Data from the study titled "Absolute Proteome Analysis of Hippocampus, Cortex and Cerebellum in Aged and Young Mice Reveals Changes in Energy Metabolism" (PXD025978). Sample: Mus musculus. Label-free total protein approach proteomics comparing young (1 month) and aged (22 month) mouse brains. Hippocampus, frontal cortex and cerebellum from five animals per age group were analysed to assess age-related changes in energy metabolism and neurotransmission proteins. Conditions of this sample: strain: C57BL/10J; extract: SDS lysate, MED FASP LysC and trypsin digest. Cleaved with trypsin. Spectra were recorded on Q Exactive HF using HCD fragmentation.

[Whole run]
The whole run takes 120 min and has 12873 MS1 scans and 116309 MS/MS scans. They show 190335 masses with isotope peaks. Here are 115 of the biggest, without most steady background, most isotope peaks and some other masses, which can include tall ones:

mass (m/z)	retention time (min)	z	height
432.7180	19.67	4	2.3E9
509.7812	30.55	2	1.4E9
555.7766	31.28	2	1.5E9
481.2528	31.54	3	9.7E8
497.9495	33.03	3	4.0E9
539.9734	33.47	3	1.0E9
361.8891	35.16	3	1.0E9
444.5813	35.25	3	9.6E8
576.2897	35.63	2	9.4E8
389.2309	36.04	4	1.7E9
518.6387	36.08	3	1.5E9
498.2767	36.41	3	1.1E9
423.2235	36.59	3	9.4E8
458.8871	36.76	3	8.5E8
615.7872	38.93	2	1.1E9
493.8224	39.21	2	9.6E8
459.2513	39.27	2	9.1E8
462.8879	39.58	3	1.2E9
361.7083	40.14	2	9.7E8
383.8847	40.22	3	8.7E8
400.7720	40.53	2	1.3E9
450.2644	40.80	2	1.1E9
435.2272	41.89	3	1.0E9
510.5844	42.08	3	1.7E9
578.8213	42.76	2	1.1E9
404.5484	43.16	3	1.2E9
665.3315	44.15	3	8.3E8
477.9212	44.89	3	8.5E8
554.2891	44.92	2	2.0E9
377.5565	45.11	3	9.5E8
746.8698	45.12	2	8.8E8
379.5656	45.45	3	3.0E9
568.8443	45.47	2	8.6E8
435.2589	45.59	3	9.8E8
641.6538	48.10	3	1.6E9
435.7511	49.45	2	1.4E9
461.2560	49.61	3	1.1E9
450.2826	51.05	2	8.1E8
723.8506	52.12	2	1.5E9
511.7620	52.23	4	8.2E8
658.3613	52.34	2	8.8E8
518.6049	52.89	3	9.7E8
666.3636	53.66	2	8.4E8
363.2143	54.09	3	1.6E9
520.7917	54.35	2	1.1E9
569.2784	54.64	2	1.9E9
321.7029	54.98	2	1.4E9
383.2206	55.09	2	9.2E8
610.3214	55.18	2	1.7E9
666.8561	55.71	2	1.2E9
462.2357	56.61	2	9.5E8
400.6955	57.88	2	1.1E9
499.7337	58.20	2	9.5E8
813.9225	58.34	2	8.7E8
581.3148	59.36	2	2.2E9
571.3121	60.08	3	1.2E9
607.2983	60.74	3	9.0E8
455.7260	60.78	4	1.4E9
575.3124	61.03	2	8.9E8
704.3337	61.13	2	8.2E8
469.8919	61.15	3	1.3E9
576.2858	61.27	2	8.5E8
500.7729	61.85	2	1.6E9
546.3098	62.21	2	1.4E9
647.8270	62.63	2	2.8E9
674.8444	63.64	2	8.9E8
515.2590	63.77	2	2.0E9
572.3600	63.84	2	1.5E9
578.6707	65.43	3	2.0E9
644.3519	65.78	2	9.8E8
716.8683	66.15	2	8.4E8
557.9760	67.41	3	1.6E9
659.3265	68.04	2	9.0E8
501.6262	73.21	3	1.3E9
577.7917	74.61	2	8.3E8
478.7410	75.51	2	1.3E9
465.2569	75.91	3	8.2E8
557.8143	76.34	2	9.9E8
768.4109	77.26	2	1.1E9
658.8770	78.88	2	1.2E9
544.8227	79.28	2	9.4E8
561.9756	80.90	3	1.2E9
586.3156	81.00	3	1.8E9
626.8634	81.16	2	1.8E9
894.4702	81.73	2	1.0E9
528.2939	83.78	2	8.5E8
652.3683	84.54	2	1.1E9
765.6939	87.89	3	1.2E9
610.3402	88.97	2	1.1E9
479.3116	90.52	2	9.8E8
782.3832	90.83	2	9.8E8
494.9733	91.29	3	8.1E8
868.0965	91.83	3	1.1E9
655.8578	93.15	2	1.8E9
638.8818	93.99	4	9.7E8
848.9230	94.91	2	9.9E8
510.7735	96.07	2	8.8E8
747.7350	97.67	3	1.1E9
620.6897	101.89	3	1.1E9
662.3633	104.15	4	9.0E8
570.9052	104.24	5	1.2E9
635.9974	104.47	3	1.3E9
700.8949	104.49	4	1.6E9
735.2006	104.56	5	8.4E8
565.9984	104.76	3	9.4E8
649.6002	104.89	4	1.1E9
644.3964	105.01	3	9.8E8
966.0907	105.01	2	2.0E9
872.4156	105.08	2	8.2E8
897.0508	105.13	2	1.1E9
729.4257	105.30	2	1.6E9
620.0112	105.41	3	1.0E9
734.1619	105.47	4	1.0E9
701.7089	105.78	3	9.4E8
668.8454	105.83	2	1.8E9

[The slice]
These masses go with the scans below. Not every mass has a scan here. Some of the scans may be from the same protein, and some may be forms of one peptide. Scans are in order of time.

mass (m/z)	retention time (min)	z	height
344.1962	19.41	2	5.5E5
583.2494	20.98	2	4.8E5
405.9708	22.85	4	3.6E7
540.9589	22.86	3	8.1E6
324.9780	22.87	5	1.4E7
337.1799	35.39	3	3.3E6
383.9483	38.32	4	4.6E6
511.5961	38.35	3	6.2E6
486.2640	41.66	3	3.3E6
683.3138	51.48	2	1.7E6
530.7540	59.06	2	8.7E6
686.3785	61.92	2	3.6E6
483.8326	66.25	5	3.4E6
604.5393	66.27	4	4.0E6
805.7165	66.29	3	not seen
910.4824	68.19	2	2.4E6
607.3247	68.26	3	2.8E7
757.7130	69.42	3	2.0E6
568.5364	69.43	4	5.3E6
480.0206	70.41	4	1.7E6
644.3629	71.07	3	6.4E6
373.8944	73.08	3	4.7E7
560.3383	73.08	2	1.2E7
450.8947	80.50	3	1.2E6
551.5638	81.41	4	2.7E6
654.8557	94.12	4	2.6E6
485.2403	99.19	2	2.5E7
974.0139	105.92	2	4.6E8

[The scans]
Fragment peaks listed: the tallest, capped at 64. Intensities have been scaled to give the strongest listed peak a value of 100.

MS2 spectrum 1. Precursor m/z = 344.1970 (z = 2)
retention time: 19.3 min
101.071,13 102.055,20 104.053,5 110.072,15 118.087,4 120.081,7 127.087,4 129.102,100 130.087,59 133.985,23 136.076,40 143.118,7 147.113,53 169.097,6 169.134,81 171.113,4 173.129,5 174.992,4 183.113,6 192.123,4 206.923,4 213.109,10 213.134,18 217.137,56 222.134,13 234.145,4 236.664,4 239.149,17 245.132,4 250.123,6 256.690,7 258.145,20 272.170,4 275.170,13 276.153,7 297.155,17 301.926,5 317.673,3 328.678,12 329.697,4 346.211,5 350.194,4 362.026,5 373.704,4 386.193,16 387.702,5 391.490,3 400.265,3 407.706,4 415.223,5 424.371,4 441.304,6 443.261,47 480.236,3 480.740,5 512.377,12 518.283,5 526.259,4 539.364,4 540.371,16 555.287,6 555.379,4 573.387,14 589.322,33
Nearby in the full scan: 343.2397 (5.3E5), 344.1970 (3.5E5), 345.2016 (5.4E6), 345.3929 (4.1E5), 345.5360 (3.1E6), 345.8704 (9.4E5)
Identified fragments: none made
Proposed peptide: unassigned

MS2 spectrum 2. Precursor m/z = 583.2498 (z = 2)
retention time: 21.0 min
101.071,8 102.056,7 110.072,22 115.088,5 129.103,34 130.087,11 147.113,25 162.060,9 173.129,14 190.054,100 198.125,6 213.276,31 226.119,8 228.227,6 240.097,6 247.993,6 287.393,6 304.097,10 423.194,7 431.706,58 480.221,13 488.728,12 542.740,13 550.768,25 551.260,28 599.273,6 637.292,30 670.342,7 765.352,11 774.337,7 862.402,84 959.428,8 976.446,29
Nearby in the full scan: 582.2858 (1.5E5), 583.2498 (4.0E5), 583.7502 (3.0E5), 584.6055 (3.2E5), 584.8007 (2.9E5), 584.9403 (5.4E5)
Identified fragments: 147.113 is y1, 637.292 is y6, 765.352 is y7, 862.402 is y8, 431.706 is y8^2+, 976.446 is y9, 488.728 is y9^2+, 190.054 is b1, 304.097 is b2, 129.103 is y1-H2O, 130.087 is y1-NH3, 423.194 is y8-NH3^2+, 959.428 is y9-NH3, 240.097 is b2-CH4SO, 162.060 is a1, 198.125 is PQ-CO internal, 226.119 is PQ internal, 101.071 is imm(Q)
Proposed peptide: [+42.0106]-M[+15.9949]NPQCARCGK
Estimated probability: 0.98
Alternative assignments: none in contention
Source protein: LIM zinc-binding domain-containing Nebulette (Nebl, Q9DC07)

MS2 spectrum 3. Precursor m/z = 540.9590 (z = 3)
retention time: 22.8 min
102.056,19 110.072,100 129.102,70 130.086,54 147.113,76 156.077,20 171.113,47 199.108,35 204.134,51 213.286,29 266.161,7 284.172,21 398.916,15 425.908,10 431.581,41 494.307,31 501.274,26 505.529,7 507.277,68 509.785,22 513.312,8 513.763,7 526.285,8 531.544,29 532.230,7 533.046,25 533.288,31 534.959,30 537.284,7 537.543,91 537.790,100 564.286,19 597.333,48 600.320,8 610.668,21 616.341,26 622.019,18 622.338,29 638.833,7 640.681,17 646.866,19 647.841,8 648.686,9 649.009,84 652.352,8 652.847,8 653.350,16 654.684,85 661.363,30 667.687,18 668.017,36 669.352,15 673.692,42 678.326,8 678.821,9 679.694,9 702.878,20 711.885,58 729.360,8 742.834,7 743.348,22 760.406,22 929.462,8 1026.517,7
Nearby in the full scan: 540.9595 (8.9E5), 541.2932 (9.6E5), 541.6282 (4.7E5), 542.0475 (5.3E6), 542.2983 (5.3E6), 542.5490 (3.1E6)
Identified fragments: 147.113 is y1, 284.172 is y2, 494.307 is y4, 597.333 is y10^2+, 661.363 is y11^2+, 711.885 is y12^2+, 760.406 is y13^2+, 507.277 is y13^3+, 199.108 is b2, 564.286 is b10^2+, 669.352 is b12^2+, 129.102 is y1-H2O, 130.086 is y1-NH3, 266.161 is y2-H2O, 652.352 is y11-H2O^2+, 652.847 is y11-NH3^2+, 702.878 is y12-H2O^2+, 729.360 is b13-NH3^2+, 171.113 is a2, 534.959 is prec-H2O^3+, 110.072 is imm(H)
Proposed peptide: TPTQSYRHGVPLHK
Estimated probability: 0.99
Alternative assignments: none in contention
Source protein: Protein FAM162A (Fam162a, Q9D6U8)

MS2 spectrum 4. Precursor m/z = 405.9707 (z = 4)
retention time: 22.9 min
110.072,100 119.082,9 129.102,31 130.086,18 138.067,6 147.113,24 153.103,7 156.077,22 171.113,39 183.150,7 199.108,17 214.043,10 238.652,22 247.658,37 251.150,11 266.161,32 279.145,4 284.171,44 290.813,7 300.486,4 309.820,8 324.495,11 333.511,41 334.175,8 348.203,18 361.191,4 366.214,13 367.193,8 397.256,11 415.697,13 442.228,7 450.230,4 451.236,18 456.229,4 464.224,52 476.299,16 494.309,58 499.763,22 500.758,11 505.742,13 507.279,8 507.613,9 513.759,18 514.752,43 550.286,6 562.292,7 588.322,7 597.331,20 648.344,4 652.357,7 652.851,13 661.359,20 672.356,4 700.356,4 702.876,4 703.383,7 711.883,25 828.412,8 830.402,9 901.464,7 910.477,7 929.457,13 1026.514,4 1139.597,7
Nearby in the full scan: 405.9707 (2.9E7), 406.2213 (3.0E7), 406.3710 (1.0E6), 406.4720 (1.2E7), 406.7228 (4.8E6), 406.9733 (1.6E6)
Same neutral mass as scan 3, in a different charge state and at about the same time. Shared peaks include scan 3's b2, y1, y2, y4, y10^2+, y11^2+, y12^2+ and y13^3+.
Identified fragments: 147.113 is y1, 284.171 is y2, 397.256 is y3, 494.309 is y4, 247.658 is y4^2+, 597.331 is y10^2+, 661.359 is y11^2+, 711.883 is y12^2+, 507.279 is y13^3+, 199.108 is b2, 324.495 is b8^3+, 514.752 is b9^2+, 129.102 is y1-H2O, 130.086 is y1-NH3, 266.161 is y2-H2O, 476.299 is y4-H2O, 588.322 is y10-H2O^2+, 652.357 is y11-H2O^2+, 652.851 is y11-NH3^2+, 702.876 is y12-H2O^2+, 505.742 is b9-H2O^2+, 171.113 is a2, 251.150 is LH internal, 348.203 is PLH internal, 110.072 is imm(H), 507.613 is y13^3+ isotope, 703.383 is y12-H2O^2+ isotope
Proposed peptide: TPTQSYRHGVPLHK
Estimated probability: 0.99
Alternative assignments: none in contention
Source protein: Protein FAM162A (Fam162a, Q9D6U8)

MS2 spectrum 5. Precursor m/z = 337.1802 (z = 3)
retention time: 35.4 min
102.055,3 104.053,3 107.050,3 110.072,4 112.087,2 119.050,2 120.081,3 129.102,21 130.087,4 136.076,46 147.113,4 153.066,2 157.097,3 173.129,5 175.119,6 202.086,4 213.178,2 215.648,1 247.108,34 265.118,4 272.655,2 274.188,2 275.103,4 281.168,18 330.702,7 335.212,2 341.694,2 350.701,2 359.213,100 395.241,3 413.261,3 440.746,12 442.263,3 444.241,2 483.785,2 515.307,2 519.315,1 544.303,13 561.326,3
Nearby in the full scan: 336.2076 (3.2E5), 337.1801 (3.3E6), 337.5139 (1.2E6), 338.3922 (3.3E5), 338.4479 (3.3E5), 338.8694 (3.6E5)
Identified fragments: 175.119 is y1, 274.188 is y2, 215.648 is y3^2+, 561.326 is y4, 281.168 is y4^2+, 330.702 is y5^2+, 359.213 is y6^2+, 440.746 is y7^2+, 413.261 is y3-NH3, 544.303 is y4-NH3, 272.655 is y4-NH3^2+, 350.701 is y6-NH3^2+, 275.103 is b2-H2O, 102.055 is a1, 265.118 is a2, 129.102 is GV-CO internal, 157.097 is GV internal, 444.241 is GVMR internal, 104.053 is imm(M), 112.087 is imm(R-NH3), 136.076 is imm(Y)
Proposed peptide: EYGVMRVR
Estimated probability: 0.99
Alternative assignments: none in contention
Source protein: Tyrosine-protein phosphatase non-receptor type 11 (Ptpn11, P35235)

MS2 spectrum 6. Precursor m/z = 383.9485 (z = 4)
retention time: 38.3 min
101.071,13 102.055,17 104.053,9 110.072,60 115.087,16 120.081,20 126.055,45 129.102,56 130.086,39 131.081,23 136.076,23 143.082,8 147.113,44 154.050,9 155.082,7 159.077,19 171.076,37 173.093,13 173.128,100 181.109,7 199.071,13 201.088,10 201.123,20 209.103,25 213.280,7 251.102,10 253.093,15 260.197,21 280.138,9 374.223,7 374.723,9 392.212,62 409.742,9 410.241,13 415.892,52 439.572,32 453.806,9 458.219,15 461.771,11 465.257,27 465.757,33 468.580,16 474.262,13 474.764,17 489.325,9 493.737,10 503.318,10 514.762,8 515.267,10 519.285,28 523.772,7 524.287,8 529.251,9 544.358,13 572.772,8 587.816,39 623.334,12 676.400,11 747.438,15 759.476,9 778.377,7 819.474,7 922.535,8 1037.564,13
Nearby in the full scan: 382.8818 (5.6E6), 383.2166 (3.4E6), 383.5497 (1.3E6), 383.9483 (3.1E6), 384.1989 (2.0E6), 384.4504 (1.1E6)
Identified fragments: 147.113 is y1, 260.197 is y2, 759.476 is y6, 922.535 is y7, 461.771 is y7^2+, 1037.564 is y8, 519.285 is y8^2+, 587.816 is y9^2+, 392.212 is y9^3+, 623.334 is y10^2+, 415.892 is y10^3+, 439.572 is y11^3+, 468.580 is y12^3+, 572.772 is b10^2+, 129.102 is y1-H2O, 130.086 is y1-NH3, 199.071 is b2-H2O, 102.055 is a1, 115.087 is AA-CO internal, 131.081 is SA-CO internal, 143.082 is AA internal, 159.077 is SA internal, 181.109 is AH-CO internal, 209.103 is AH internal, 253.093 is HD internal, 280.138 is AAH internal, 110.072 is imm(H), 136.076 is imm(Y)
Proposed peptide: ESAAHDYTLRELK
Estimated probability: 0.99
Alternative assignments: none in contention
Source protein: Tyrosine-protein phosphatase non-receptor type 11 (Ptpn11, P35235)

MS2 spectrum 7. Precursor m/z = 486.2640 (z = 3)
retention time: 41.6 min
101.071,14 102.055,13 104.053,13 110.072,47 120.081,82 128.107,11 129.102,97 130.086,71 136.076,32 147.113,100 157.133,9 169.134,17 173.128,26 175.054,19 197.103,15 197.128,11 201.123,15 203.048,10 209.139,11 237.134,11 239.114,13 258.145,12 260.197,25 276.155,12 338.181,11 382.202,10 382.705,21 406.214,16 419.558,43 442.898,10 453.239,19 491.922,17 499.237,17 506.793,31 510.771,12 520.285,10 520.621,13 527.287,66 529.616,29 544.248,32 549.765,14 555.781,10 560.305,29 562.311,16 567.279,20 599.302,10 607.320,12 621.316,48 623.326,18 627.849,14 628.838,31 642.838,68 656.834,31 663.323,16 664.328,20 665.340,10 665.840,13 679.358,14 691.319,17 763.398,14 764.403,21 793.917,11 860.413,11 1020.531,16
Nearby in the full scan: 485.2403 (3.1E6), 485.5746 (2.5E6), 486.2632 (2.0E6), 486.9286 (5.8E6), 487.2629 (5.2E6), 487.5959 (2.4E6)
Identified fragments: 147.113 is y1, 260.197 is y2, 1020.531 is y8, 510.771 is y8^2+, 560.305 is y9^2+, 628.838 is y10^2+, 419.558 is y10^3+, 679.358 is y11^2+, 453.239 is y11^3+, 201.123 is b2, 338.181 is b3, 599.302 is b10^2+, 129.102 is y1-H2O, 130.086 is y1-NH3, 173.128 is a2, 101.071 is imm(Q), 102.055 is imm(E), 104.053 is imm(M), 110.072 is imm(H)
Proposed peptide: VTHVMIRCQELK
Estimated probability: 0.99
Alternative assignments: none in contention
Source protein: Tyrosine-protein phosphatase non-receptor type 11 (Ptpn11, P35235)

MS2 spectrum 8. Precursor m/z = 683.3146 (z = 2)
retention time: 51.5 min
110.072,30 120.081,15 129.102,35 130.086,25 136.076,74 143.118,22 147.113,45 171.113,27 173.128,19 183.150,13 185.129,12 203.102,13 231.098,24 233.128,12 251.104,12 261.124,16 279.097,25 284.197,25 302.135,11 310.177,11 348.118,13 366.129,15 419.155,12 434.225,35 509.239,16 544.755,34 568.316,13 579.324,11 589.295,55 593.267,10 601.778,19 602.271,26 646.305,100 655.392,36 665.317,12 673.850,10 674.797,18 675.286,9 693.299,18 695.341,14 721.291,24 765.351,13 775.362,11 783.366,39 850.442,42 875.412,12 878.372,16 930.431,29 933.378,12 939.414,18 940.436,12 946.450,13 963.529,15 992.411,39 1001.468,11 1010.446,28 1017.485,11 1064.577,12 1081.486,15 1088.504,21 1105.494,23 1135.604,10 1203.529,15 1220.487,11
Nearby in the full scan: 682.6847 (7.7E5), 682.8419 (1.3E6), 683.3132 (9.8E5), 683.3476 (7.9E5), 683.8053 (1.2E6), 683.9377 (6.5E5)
Identified fragments: 589.295 is y5, 775.362 is y7, 878.372 is y8, 992.411 is y9, 1105.494 is y10, 601.778 is y11^2+, 261.124 is b2, 593.267 is y11-NH3^2+, 233.128 is a2, 674.797 is prec-NH3^2+, 136.076 is imm(Y)
Proposed peptide: YPLNCADPTSER
Estimated probability: 0.90
Alternative assignments: none in contention
Source protein: Tyrosine-protein phosphatase non-receptor type 11 (Ptpn11, P35235)
Looks chimeric with: GILAADESVGSM[+15.9949]AK (2+), giving 147.113 is y1, 171.113 is b2, 284.197 is b3, 509.239 is y5, 695.341 is y7, 939.414 is y9, 1010.446 is y10, 1081.486 is y11

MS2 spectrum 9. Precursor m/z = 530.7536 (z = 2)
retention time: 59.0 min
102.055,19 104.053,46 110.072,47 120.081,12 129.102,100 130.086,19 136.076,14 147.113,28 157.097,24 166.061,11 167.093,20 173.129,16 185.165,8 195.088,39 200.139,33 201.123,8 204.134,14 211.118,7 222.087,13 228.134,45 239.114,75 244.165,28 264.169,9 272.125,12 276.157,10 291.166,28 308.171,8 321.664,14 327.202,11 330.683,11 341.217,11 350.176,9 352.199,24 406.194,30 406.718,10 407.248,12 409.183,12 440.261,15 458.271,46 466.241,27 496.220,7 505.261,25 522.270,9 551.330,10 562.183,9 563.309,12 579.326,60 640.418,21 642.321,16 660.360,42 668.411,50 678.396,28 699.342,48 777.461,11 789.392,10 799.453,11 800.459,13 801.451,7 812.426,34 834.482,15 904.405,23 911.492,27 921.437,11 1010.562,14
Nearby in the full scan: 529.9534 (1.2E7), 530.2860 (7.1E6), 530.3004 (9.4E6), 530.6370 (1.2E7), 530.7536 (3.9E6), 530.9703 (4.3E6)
Identified fragments: 147.113 is y1, 244.165 is y2, 904.405 is y8, 157.097 is b2, 272.125 is b3, 130.086 is y1-NH3, 129.102 is a2
Proposed peptide: GVDCDIDVPK
Estimated probability: 0.90
Alternative assignments: none in contention
Source protein: Tyrosine-protein phosphatase non-receptor type 11 (Ptpn11, P35235)
Looks chimeric with: RITSPLMEPSSIEK (3+), giving 276.157 is y2, 458.271 is b4, 660.360 is y6, 668.411 is b6, 799.453 is b7

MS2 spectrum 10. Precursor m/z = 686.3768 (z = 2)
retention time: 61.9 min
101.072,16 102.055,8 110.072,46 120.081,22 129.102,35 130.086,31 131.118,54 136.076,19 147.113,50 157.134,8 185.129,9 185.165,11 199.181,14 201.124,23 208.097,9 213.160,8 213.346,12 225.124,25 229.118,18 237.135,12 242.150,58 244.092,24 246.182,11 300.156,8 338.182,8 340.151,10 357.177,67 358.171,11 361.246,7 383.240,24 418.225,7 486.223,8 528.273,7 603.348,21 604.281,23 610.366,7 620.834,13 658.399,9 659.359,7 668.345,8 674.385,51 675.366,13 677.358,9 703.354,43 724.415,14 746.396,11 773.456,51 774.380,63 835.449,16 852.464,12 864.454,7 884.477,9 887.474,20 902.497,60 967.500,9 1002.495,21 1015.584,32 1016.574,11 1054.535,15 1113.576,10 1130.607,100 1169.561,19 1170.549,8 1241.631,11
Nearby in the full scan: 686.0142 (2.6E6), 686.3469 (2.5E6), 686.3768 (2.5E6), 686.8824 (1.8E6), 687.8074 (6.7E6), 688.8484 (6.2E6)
Identified fragments: 147.113 is y1, 361.246 is y3, 603.348 is y5, 674.385 is y6, 773.456 is y7, 902.497 is y8, 1015.584 is y9, 1130.607 is y10, 242.150 is b2, 357.177 is b3, 129.102 is y1-H2O, 130.086 is y1-NH3, 884.477 is y8-H2O, 1113.576 is y10-NH3, 1241.631 is y11-NH3, 620.834 is y11-H2O^2+, 225.124 is b2-NH3, 340.151 is b3-NH3, 201.124 is DL-CO internal, 229.118 is DL internal, 244.092 is QD internal, 300.156 is EVA internal, 486.223 is QDLE internal, 101.072 is imm(Q), 102.055 is imm(E)
Proposed peptide: LQDLEVANQTLK
Estimated probability: 0.99
Alternative assignments: none in contention
Source protein: Autophagy-related protein 16-1 (Atg16l1, Q8C0J2)

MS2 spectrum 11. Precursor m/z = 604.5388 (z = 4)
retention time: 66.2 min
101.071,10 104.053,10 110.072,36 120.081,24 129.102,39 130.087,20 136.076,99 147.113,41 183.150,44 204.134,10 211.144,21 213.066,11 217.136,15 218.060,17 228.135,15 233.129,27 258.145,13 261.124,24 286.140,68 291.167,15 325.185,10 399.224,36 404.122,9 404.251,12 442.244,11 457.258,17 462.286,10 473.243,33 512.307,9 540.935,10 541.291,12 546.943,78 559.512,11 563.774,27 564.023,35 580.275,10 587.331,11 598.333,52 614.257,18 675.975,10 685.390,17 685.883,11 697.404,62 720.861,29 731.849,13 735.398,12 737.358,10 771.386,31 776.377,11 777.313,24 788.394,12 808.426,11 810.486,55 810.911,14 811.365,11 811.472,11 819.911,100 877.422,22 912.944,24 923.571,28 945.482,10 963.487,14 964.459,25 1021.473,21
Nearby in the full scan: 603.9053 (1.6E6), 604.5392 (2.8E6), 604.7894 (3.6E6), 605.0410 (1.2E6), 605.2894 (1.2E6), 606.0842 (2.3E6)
Identified fragments: 147.113 is y1, 204.134 is y2, 291.167 is y3, 404.251 is y4, 598.333 is y6, 735.398 is y7, 720.861 is y12^2+, 771.386 is y13^2+, 819.911 is y14^2+, 546.943 is y14^3+, 877.422 is y15^2+, 912.944 is y16^2+, 1021.473 is y18^2+, 563.774 is y20^4+, 261.124 is b2, 129.102 is y1-H2O, 130.087 is y1-NH3, 810.911 is y14-H2O^2+, 233.129 is a2, 183.150 is PL-CO internal, 211.144 is PL internal, 218.060 is NC internal, 228.135 is LN internal, 258.145 is LSG internal, 325.185 is PLN internal, 404.122 is NCAD internal, 614.257 is PLNCAD internal, 110.072 is imm(H), 120.081 is imm(F), 136.076 is imm(Y), 564.023 is y20^4+ isotope
Proposed peptide: YPLNCADPTSERWFHGHLSGK
Estimated probability: 0.99
Alternative assignments: none in contention
Source protein: Tyrosine-protein phosphatase non-receptor type 11 (Ptpn11, P35235)
Looks chimeric with: DGLLIVGVHSAK (2+), giving 286.140 is b3, 399.224 is b4, 442.244 is y4, 512.307 is b5, 697.404 is y7, 810.486 is y8, 923.571 is y9

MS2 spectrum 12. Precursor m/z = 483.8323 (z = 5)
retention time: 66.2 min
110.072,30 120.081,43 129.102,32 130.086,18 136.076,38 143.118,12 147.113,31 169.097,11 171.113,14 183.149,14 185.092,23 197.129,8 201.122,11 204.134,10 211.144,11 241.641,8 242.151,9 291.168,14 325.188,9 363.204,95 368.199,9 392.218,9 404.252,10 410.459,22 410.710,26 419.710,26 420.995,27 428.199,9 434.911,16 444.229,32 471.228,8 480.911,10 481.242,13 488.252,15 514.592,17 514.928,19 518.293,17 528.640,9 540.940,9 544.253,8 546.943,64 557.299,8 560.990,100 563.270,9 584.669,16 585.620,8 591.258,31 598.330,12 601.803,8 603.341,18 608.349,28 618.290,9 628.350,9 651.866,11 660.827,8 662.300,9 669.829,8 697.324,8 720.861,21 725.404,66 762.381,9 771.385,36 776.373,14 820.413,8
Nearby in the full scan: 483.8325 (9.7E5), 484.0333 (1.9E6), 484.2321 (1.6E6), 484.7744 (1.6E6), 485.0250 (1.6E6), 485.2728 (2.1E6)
The same neutral mass as scan 11, at another charge and at about the same time. Shared peaks include scan 11's y1, y2, y3, y4, y6, y12^2+, y13^2+ and y14^3+.
Identified fragments: 147.113 is y1, 204.134 is y2, 291.168 is y3, 404.252 is y4, 598.330 is y6, 368.199 is y7^2+, 720.861 is y12^2+, 480.911 is y12^3+, 771.385 is y13^2+, 514.592 is y13^3+, 546.943 is y14^3+, 488.252 is b4, 591.258 is b5, 662.300 is b6, 129.102 is y1-H2O, 130.086 is y1-NH3, 762.381 is y13-H2O^2+, 471.228 is b4-NH3, 325.188 is PLN internal, 428.199 is PLNC internal, 110.072 is imm(H), 120.081 is imm(F), 136.076 is imm(Y), 481.242 is y12^3+ isotope, 514.928 is y13^3+ isotope
Proposed peptide: YPLNCADPTSERWFHGHLSGK
Estimated probability: 0.99
Alternative assignments: none in contention
Source protein: Tyrosine-protein phosphatase non-receptor type 11 (Ptpn11, P35235)

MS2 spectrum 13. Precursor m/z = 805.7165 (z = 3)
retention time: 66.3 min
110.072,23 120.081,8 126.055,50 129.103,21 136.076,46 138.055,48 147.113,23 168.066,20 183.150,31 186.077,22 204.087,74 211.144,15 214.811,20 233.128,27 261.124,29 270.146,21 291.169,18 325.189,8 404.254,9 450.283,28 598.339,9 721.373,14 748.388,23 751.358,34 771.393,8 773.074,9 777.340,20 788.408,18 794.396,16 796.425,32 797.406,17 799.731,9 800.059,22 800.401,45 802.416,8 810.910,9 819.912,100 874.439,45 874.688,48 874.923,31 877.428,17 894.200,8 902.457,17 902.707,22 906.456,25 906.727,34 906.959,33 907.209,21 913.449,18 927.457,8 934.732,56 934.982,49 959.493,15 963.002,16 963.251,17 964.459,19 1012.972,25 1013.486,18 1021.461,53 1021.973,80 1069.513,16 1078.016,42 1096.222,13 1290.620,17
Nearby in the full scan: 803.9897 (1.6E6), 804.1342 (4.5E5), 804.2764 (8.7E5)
The same neutral mass as scan 11, in a different charge state and at about the same time. Shared peaks include scan 11's y1, y3, y4, y6, y13^2+, y14^2+, y15^2+ and y18^2+.
Identified fragments: 147.113 is y1, 291.169 is y3, 404.254 is y4, 598.339 is y6, 771.393 is y13^2+, 819.912 is y14^2+, 877.428 is y15^2+, 964.459 is y17^2+, 1021.461 is y18^2+, 1078.016 is y19^2+, 261.124 is b2, 777.340 is b7, 129.103 is y1-H2O, 810.910 is y14-H2O^2+, 1012.972 is y18-NH3^2+, 1069.513 is y19-NH3^2+, 233.128 is a2, 799.731 is prec-H2O^3+, 800.059 is prec-NH3^3+, 325.189 is PLN internal, 110.072 is imm(H), 120.081 is imm(F), 136.076 is imm(Y)
Proposed peptide: YPLNCADPTSERWFHGHLSGK
Estimated probability: 0.99
Alternative assignments: none in contention
Source protein: Tyrosine-protein phosphatase non-receptor type 11 (Ptpn11, P35235)

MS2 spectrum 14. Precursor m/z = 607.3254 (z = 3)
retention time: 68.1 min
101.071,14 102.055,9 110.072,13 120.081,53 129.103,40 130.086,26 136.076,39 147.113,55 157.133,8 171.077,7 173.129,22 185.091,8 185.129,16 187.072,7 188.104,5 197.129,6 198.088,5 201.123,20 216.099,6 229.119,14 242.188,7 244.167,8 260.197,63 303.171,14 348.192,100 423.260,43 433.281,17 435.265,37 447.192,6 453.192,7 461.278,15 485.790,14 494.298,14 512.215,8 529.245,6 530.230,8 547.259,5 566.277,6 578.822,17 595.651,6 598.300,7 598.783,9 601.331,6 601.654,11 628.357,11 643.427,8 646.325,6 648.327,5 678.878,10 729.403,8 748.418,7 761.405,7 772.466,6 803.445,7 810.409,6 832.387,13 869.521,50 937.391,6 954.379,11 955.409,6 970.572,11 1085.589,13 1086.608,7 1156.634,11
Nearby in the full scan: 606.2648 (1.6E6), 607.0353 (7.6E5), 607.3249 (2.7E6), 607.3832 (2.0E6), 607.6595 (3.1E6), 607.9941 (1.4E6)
Identified fragments: 147.113 is y1, 260.197 is y2, 643.427 is y5, 772.466 is y6, 869.521 is y7, 435.265 is y7^2+, 970.572 is y8, 485.790 is y8^2+, 1085.589 is y9, 1156.634 is y10, 578.822 is y10^2+, 628.357 is y11^2+, 678.878 is y12^2+, 729.403 is y13^2+, 216.099 is b2, 129.103 is y1-H2O, 130.086 is y1-NH3, 242.188 is y2-H2O, 198.088 is b2-H2O, 447.192 is b4-NH3, 547.259 is b5-H2O, 646.325 is b6-H2O, 832.387 is b8-H2O, 101.071 is a1, 188.104 is a2, 601.654 is prec-NH3^3+, 173.129 is TV-CO internal, 187.072 is AD internal, 201.123 is TV internal, 102.055 is imm(E), 120.081 is imm(F)
Proposed peptide: QSFTTVADTPENLRLK
Estimated probability: 0.99
Alternative assignments: none in contention
Source protein: LIM zinc-binding domain-containing Nebulette (Nebl, Q9DC07)

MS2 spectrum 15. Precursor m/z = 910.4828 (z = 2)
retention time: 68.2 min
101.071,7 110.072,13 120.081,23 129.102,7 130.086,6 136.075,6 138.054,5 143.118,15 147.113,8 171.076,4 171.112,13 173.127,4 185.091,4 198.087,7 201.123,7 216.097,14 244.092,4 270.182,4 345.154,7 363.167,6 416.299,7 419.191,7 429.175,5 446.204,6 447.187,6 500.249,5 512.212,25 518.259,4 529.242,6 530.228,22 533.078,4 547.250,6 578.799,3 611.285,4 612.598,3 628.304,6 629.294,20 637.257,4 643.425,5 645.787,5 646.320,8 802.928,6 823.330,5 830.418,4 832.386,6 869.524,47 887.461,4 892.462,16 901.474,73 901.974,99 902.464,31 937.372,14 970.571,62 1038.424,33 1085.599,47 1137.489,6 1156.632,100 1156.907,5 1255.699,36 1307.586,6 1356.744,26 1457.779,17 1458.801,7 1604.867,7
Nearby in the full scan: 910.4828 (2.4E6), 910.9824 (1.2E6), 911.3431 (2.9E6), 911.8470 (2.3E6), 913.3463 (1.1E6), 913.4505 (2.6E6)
Same neutral mass as scan 14, in a different charge state and at about the same time. The peaks in common include that scan's b2, y1, y5, y7, y8, y9 and y10.
Identified fragments: 147.113 is y1, 416.299 is y3, 643.425 is y5, 869.524 is y7, 970.571 is y8, 1085.599 is y9, 1156.632 is y10, 1255.699 is y11, 1356.744 is y12, 1457.779 is y13, 1604.867 is y14, 802.928 is y14^2+, 216.097 is b2, 363.167 is b3, 129.102 is y1-H2O, 130.086 is y1-NH3, 198.087 is b2-H2O, 345.154 is b3-H2O, 446.204 is b4-H2O, 447.187 is b4-NH3, 547.250 is b5-H2O, 646.320 is b6-H2O, 832.386 is b8-H2O, 101.071 is a1, 901.474 is prec-H2O^2+, 901.974 is prec-NH3^2+, 143.118 is VA-CO internal, 171.112 is VA internal, 173.127 is TV-CO internal, 201.123 is TV internal, 244.092 is EN internal, 120.081 is imm(F)
Proposed peptide: QSFTTVADTPENLRLK
Estimated probability: 0.99
Alternative assignments: none in contention
Source protein: LIM zinc-binding domain-containing Nebulette (Nebl, Q9DC07)

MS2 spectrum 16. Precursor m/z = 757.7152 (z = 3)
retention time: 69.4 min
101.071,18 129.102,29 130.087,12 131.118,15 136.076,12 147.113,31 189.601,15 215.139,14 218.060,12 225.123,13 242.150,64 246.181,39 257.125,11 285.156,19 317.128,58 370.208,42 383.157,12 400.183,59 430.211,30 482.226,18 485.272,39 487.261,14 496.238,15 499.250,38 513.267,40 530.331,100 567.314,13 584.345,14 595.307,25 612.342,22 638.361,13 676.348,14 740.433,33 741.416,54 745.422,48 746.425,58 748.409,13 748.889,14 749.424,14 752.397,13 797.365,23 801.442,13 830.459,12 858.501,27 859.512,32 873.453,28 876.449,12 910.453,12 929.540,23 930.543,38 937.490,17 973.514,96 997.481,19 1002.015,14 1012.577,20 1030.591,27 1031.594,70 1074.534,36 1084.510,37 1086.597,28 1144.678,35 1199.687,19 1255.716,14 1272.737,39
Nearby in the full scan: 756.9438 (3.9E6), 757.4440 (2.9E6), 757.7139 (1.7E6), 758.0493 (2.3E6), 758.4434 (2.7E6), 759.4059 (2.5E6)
Identified fragments: 147.113 is y1, 797.365 is y6, 910.453 is y7, 997.481 is y8, 499.250 is y8^2+, 1084.510 is y9, 801.442 is b7, 1074.534 is b10, 129.102 is y1-H2O, 130.087 is y1-NH3, 101.071 is imm(Q)
Proposed peptide: AAFRQVQGSEISSIDEFCRK
Estimated probability: 0.90
Alternative assignments: none in contention
Source protein: Vacuolar protein sorting-associated protein 28 homolog (Vps28, Q9D1C8)
Looks chimeric with: IQQLTALGAAQATVK (2+), giving 242.150 is b2, 246.181 is y2, 370.208 is b3, 584.345 is b5, 745.422 is y8, 929.540 is y10, 1030.591 is y11

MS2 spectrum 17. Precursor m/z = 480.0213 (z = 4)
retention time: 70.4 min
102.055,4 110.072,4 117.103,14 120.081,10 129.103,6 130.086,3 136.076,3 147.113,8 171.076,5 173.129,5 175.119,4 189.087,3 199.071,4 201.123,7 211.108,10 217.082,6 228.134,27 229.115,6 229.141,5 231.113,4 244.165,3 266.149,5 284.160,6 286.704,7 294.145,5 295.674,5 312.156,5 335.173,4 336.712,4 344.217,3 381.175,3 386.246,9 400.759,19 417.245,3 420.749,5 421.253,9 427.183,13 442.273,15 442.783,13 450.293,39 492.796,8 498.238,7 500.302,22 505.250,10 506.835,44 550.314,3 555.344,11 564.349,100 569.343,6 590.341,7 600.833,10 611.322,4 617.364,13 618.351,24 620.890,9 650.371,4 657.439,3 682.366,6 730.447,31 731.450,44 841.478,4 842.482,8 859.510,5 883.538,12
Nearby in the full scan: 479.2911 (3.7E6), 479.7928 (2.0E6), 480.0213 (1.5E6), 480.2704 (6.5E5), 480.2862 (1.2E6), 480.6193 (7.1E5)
Identified fragments: 147.113 is y1, 657.439 is y5, 883.538 is y7, 442.273 is y7^2+, 492.796 is y8^2+, 550.314 is y9^2+, 600.833 is y10^2+, 650.371 is y11^2+, 505.250 is b5, 129.103 is y1-H2O, 130.086 is y1-NH3, 102.055 is imm(E), 120.081 is imm(F)
Proposed peptide: GRGFSIVTDTPELQRLK
Estimated probability: 0.90
Alternative assignments: none in contention
Source protein: LIM zinc-binding domain-containing Nebulette (Nebl, Q9DC07)

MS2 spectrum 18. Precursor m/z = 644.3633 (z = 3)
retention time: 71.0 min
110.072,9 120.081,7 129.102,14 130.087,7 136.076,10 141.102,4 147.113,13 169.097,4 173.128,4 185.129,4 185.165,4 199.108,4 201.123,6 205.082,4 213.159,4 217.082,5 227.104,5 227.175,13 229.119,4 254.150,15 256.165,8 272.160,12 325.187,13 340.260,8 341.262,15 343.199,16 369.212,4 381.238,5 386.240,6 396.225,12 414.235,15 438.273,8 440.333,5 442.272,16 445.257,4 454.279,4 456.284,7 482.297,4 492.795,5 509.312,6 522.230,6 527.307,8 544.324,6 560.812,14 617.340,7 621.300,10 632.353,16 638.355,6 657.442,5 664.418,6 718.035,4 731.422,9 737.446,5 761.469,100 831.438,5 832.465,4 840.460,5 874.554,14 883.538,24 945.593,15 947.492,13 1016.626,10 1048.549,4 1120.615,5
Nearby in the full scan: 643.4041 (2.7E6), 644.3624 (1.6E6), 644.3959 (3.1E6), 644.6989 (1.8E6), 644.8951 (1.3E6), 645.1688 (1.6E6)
Identified fragments: 147.113 is y1, 657.442 is y5, 883.538 is y7, 442.272 is y7^2+, 492.795 is y8^2+, 632.353 is b6, 731.422 is b7, 832.465 is b8, 947.492 is b9, 1048.549 is b10, 129.102 is y1-H2O, 130.087 is y1-NH3, 638.355 is prec-H2O^3+, 120.081 is imm(F)
Proposed peptide: GR[+14.0157]GFSIVTDTPELQRLK
Estimated probability: 0.35
Alternative assignments: anything else, 0.65
Source protein: LIM zinc-binding domain-containing Nebulette (Nebl, Q9DC07), if the peptide is right

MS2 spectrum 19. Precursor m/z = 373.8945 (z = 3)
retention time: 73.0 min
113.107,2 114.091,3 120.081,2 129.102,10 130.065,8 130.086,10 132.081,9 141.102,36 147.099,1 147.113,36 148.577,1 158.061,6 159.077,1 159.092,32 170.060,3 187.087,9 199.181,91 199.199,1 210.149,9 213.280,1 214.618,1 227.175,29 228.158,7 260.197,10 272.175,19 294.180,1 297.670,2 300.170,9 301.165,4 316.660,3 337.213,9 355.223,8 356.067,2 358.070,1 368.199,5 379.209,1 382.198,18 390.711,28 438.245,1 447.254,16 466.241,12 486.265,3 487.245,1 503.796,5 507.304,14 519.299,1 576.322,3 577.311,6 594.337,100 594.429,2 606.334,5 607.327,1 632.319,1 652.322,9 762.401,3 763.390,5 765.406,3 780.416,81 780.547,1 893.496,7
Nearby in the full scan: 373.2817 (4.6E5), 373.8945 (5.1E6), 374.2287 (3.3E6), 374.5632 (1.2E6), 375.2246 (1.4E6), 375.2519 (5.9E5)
Identified fragments: 147.113 is y1, 294.180 is y2, 507.304 is y4, 594.337 is y5, 297.670 is y5^2+, 780.416 is y6, 390.711 is y6^2+, 893.496 is y7, 447.254 is y7^2+, 503.796 is y8^2+, 227.175 is b2, 129.102 is y1-H2O, 130.086 is y1-NH3, 576.322 is y5-H2O, 577.311 is y5-NH3, 762.401 is y6-H2O, 763.390 is y6-NH3, 382.198 is y6-NH3^2+, 438.245 is y7-H2O^2+, 199.181 is a2, 272.175 is LW-CO internal, 300.170 is LW internal, 301.165 is SGR internal, 487.245 is WSGR internal, 120.081 is imm(F), 159.092 is imm(W)
Proposed peptide: ILLWSGRFK
Estimated probability: 0.99
Alternative assignments: none in contention
Source protein: Protein FAM162A (Fam162a, Q9D6U8)

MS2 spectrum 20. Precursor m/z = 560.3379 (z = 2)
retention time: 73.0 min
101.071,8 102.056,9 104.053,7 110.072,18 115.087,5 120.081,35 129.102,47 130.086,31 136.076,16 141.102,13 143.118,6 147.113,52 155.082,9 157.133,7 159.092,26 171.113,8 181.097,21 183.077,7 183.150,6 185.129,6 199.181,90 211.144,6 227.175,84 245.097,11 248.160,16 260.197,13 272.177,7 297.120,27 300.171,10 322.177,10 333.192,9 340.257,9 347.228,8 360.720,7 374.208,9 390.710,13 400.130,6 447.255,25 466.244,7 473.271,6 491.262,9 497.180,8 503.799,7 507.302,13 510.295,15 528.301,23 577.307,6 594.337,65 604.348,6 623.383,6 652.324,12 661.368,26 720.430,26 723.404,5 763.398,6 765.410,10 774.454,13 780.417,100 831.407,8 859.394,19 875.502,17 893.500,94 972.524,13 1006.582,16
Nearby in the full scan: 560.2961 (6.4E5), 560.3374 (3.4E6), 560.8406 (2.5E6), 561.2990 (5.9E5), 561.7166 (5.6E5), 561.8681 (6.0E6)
Same neutral mass as scan 19, in a different charge state and at about the same time. The peaks in common include that scan's y1, y4, y5, y6, y6^2+, y7, y7^2+ and y8^2+.
Identified fragments: 147.113 is y1, 507.302 is y4, 594.337 is y5, 780.417 is y6, 390.710 is y6^2+, 893.500 is y7, 447.255 is y7^2+, 1006.582 is y8, 503.799 is y8^2+, 227.175 is b2, 340.257 is b3, 129.102 is y1-H2O, 130.086 is y1-NH3, 577.307 is y5-NH3, 763.398 is y6-NH3, 199.181 is a2, 272.177 is LW-CO internal, 300.171 is LW internal, 120.081 is imm(F), 159.092 is imm(W)
Proposed peptide: ILLWSGRFK
Estimated probability: 0.99
Alternative assignments: none in contention
Source protein: Protein FAM162A (Fam162a, Q9D6U8)

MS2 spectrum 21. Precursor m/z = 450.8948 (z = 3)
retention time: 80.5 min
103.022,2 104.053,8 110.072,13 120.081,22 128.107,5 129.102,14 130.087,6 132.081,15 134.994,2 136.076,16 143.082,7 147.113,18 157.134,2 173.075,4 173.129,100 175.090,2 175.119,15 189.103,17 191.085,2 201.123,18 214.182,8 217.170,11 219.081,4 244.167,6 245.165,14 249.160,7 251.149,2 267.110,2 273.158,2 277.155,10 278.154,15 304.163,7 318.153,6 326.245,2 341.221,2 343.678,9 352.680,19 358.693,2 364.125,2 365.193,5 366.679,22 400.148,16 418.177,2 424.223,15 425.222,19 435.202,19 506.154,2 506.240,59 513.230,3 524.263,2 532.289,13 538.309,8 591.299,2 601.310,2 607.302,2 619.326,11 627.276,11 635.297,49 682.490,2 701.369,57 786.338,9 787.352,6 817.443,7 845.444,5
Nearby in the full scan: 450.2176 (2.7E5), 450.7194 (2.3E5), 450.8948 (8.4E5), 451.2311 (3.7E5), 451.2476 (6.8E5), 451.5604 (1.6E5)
Identified fragments: 175.119 is y1, 304.163 is y2, 435.202 is y3, 506.240 is y4, 619.326 is y5, 358.693 is y6^2+, 532.289 is b4, 635.297 is b5, 318.153 is b5^2+, 366.679 is b6^2+, 845.444 is b7, 524.263 is b9^2+, 418.177 is y3-NH3, 601.310 is y5-H2O, 607.302 is a5, 817.443 is a7, 104.053 is imm(M), 120.081 is imm(F)
Proposed peptide: FRLDCPLAMER
Estimated probability: 0.99
Alternative assignments: none in contention
Source protein: Vacuolar protein sorting-associated protein 28 homolog (Vps28, Q9D1C8)

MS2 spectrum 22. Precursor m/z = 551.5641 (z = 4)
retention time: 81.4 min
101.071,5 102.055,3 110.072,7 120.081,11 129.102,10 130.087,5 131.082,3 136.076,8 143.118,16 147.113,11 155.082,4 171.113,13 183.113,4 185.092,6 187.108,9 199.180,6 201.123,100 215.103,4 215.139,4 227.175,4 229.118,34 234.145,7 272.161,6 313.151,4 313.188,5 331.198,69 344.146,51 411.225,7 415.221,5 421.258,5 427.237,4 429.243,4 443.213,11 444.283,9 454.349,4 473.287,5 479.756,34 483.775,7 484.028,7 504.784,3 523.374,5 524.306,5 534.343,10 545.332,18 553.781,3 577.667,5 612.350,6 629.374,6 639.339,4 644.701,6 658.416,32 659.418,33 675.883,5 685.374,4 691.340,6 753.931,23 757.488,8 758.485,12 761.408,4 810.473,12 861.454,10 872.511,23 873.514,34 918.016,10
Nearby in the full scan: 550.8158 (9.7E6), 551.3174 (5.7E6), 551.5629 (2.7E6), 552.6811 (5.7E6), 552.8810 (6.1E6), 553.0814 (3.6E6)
Identified fragments: 473.287 is y4, 629.374 is y6, 427.237 is y8^2+, 753.931 is y14^2+, 810.473 is y15^2+, 918.016 is y17^2+, 612.350 is y17^3+, 644.701 is y18^3+, 483.775 is y18^4+, 171.113 is b2, 272.161 is b3, 675.883 is b13^2+, 577.667 is b17^3+, 143.118 is a2, 101.071 is imm(Q), 110.072 is imm(H), 484.028 is y18^4+ isotope
Proposed peptide: GLTPSQIGVILRDSHGVAQVR
Estimated probability: 0.90
Alternative assignments: none in contention
Source protein: Small ribosomal subunit protein uS15 (Rps13, P62301)
Looks chimeric with: DLDVITIPSK (2+), giving 147.113 is y1, 229.118 is b2, 234.145 is y2, 331.198 is y3, 344.146 is b3, 443.213 is b4, 444.283 is y4, 545.332 is y5, 658.416 is y6, 757.488 is y7, 872.511 is y8

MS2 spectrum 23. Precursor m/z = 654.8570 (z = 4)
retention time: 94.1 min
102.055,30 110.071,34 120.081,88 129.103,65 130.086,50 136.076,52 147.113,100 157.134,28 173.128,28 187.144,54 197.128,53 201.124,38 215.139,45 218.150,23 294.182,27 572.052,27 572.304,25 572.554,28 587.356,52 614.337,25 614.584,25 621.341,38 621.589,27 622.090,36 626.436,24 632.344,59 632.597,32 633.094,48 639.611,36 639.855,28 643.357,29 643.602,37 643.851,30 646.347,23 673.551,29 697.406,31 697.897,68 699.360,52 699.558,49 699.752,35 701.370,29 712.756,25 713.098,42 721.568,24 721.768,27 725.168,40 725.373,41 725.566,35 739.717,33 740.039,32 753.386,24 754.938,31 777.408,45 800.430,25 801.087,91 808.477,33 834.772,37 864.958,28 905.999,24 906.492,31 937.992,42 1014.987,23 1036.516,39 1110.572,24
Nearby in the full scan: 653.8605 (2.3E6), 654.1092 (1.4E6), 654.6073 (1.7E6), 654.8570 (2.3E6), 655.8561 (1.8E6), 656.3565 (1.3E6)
Identified fragments: 147.113 is y1, 187.144 is y3^2+, 1036.516 is y9, 937.992 is y16^2+, 701.370 is y18^3+, 739.717 is y19^3+, 777.408 is y20^3+, 801.087 is y21^3+, 834.772 is y22^3+, 215.139 is b2, 129.103 is y1-H2O, 130.086 is y1-NH3, 197.128 is b2-H2O, 725.373 is b13-NH3^2+, 102.055 is imm(E)
Proposed peptide: ITALDLNPERTELLSCSRDDLLK isolated at M+1
Estimated probability: 0.80
Alternative assignments: ITALDLN[+0.9840]PERTELLSCSRDDLLK, 0.05; anything else, 0.15
Source protein: Autophagy-related protein 16-1 (Atg16l1, Q8C0J2)

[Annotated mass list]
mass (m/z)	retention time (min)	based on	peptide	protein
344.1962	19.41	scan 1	unassigned	-
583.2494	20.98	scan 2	[+42.0106]-M[+15.9949]NPQCARCGK	Nebl
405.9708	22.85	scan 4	TPTQSYRHGVPLHK	Fam162a
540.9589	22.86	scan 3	TPTQSYRHGVPLHK	Fam162a
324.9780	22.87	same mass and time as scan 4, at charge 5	TPTQSYRHGVPLHK	Fam162a
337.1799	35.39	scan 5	EYGVMRVR	Ptpn11
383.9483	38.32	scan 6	ESAAHDYTLRELK	Ptpn11
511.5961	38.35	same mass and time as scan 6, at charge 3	ESAAHDYTLRELK	Ptpn11
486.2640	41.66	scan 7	VTHVMIRCQELK	Ptpn11
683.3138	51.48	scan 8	YPLNCADPTSER	Ptpn11
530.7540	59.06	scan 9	GVDCDIDVPK	Ptpn11
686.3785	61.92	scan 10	LQDLEVANQTLK	Atg16l1
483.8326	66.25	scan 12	YPLNCADPTSERWFHGHLSGK	Ptpn11
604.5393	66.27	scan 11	YPLNCADPTSERWFHGHLSGK	Ptpn11
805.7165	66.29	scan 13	YPLNCADPTSERWFHGHLSGK	Ptpn11
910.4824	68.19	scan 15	QSFTTVADTPENLRLK	Nebl
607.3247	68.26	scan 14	QSFTTVADTPENLRLK	Nebl
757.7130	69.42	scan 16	AAFRQVQGSEISSIDEFCRK	Vps28
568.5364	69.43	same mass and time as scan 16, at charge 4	AAFRQVQGSEISSIDEFCRK	Vps28
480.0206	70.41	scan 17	GRGFSIVTDTPELQRLK	Nebl
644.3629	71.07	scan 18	GR[+14.0157]GFSIVTDTPELQRLK (only a guess)	Nebl, if the peptide is right
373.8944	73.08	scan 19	ILLWSGRFK	Fam162a
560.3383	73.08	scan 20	ILLWSGRFK	Fam162a
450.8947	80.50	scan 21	FRLDCPLAMER	Vps28
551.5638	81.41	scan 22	GLTPSQIGVILRDSHGVAQVR	Rps13
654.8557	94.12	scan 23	ITALDLNPERTELLSCSRDDLLK isolated at M+1 (uncertain)	Atg16l1
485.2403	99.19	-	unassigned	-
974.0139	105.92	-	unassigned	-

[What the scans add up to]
- Scans 2, 14, 15 and 17: 3 peptides of LIM zinc-binding domain-containing Nebulette (Nebl, Q9DC07). These scans cover residues 1-10, 60-75 and 95-111 of its 270 residues. Scan 18 may belong here too.
- Scans 3, 4, 19 and 20: 2 peptides of Protein FAM162A (Fam162a, Q9D6U8). These scans cover residues 50-63 and 71-79 of its 155 residues.
- Scans 5, 6, 7, 8, 9, 11, 12 and 13: 6 peptides of Tyrosine-protein phosphatase non-receptor type 11 (Ptpn11, P35235). These scans cover residues 100-120, 167-178, 379-386, 390-402 and 483-492 of its 593 residues.
- Scans 10 and 23: 2 peptides of Autophagy-related protein 16-1 (Atg16l1, Q8C0J2). These scans cover residues 152-163 and 491-513 of its 607 residues.
- Scans 16 and 21: 2 peptides of Vacuolar protein sorting-associated protein 28 homolog (Vps28, Q9D1C8). These scans cover residues 79-109 of its 221 residues.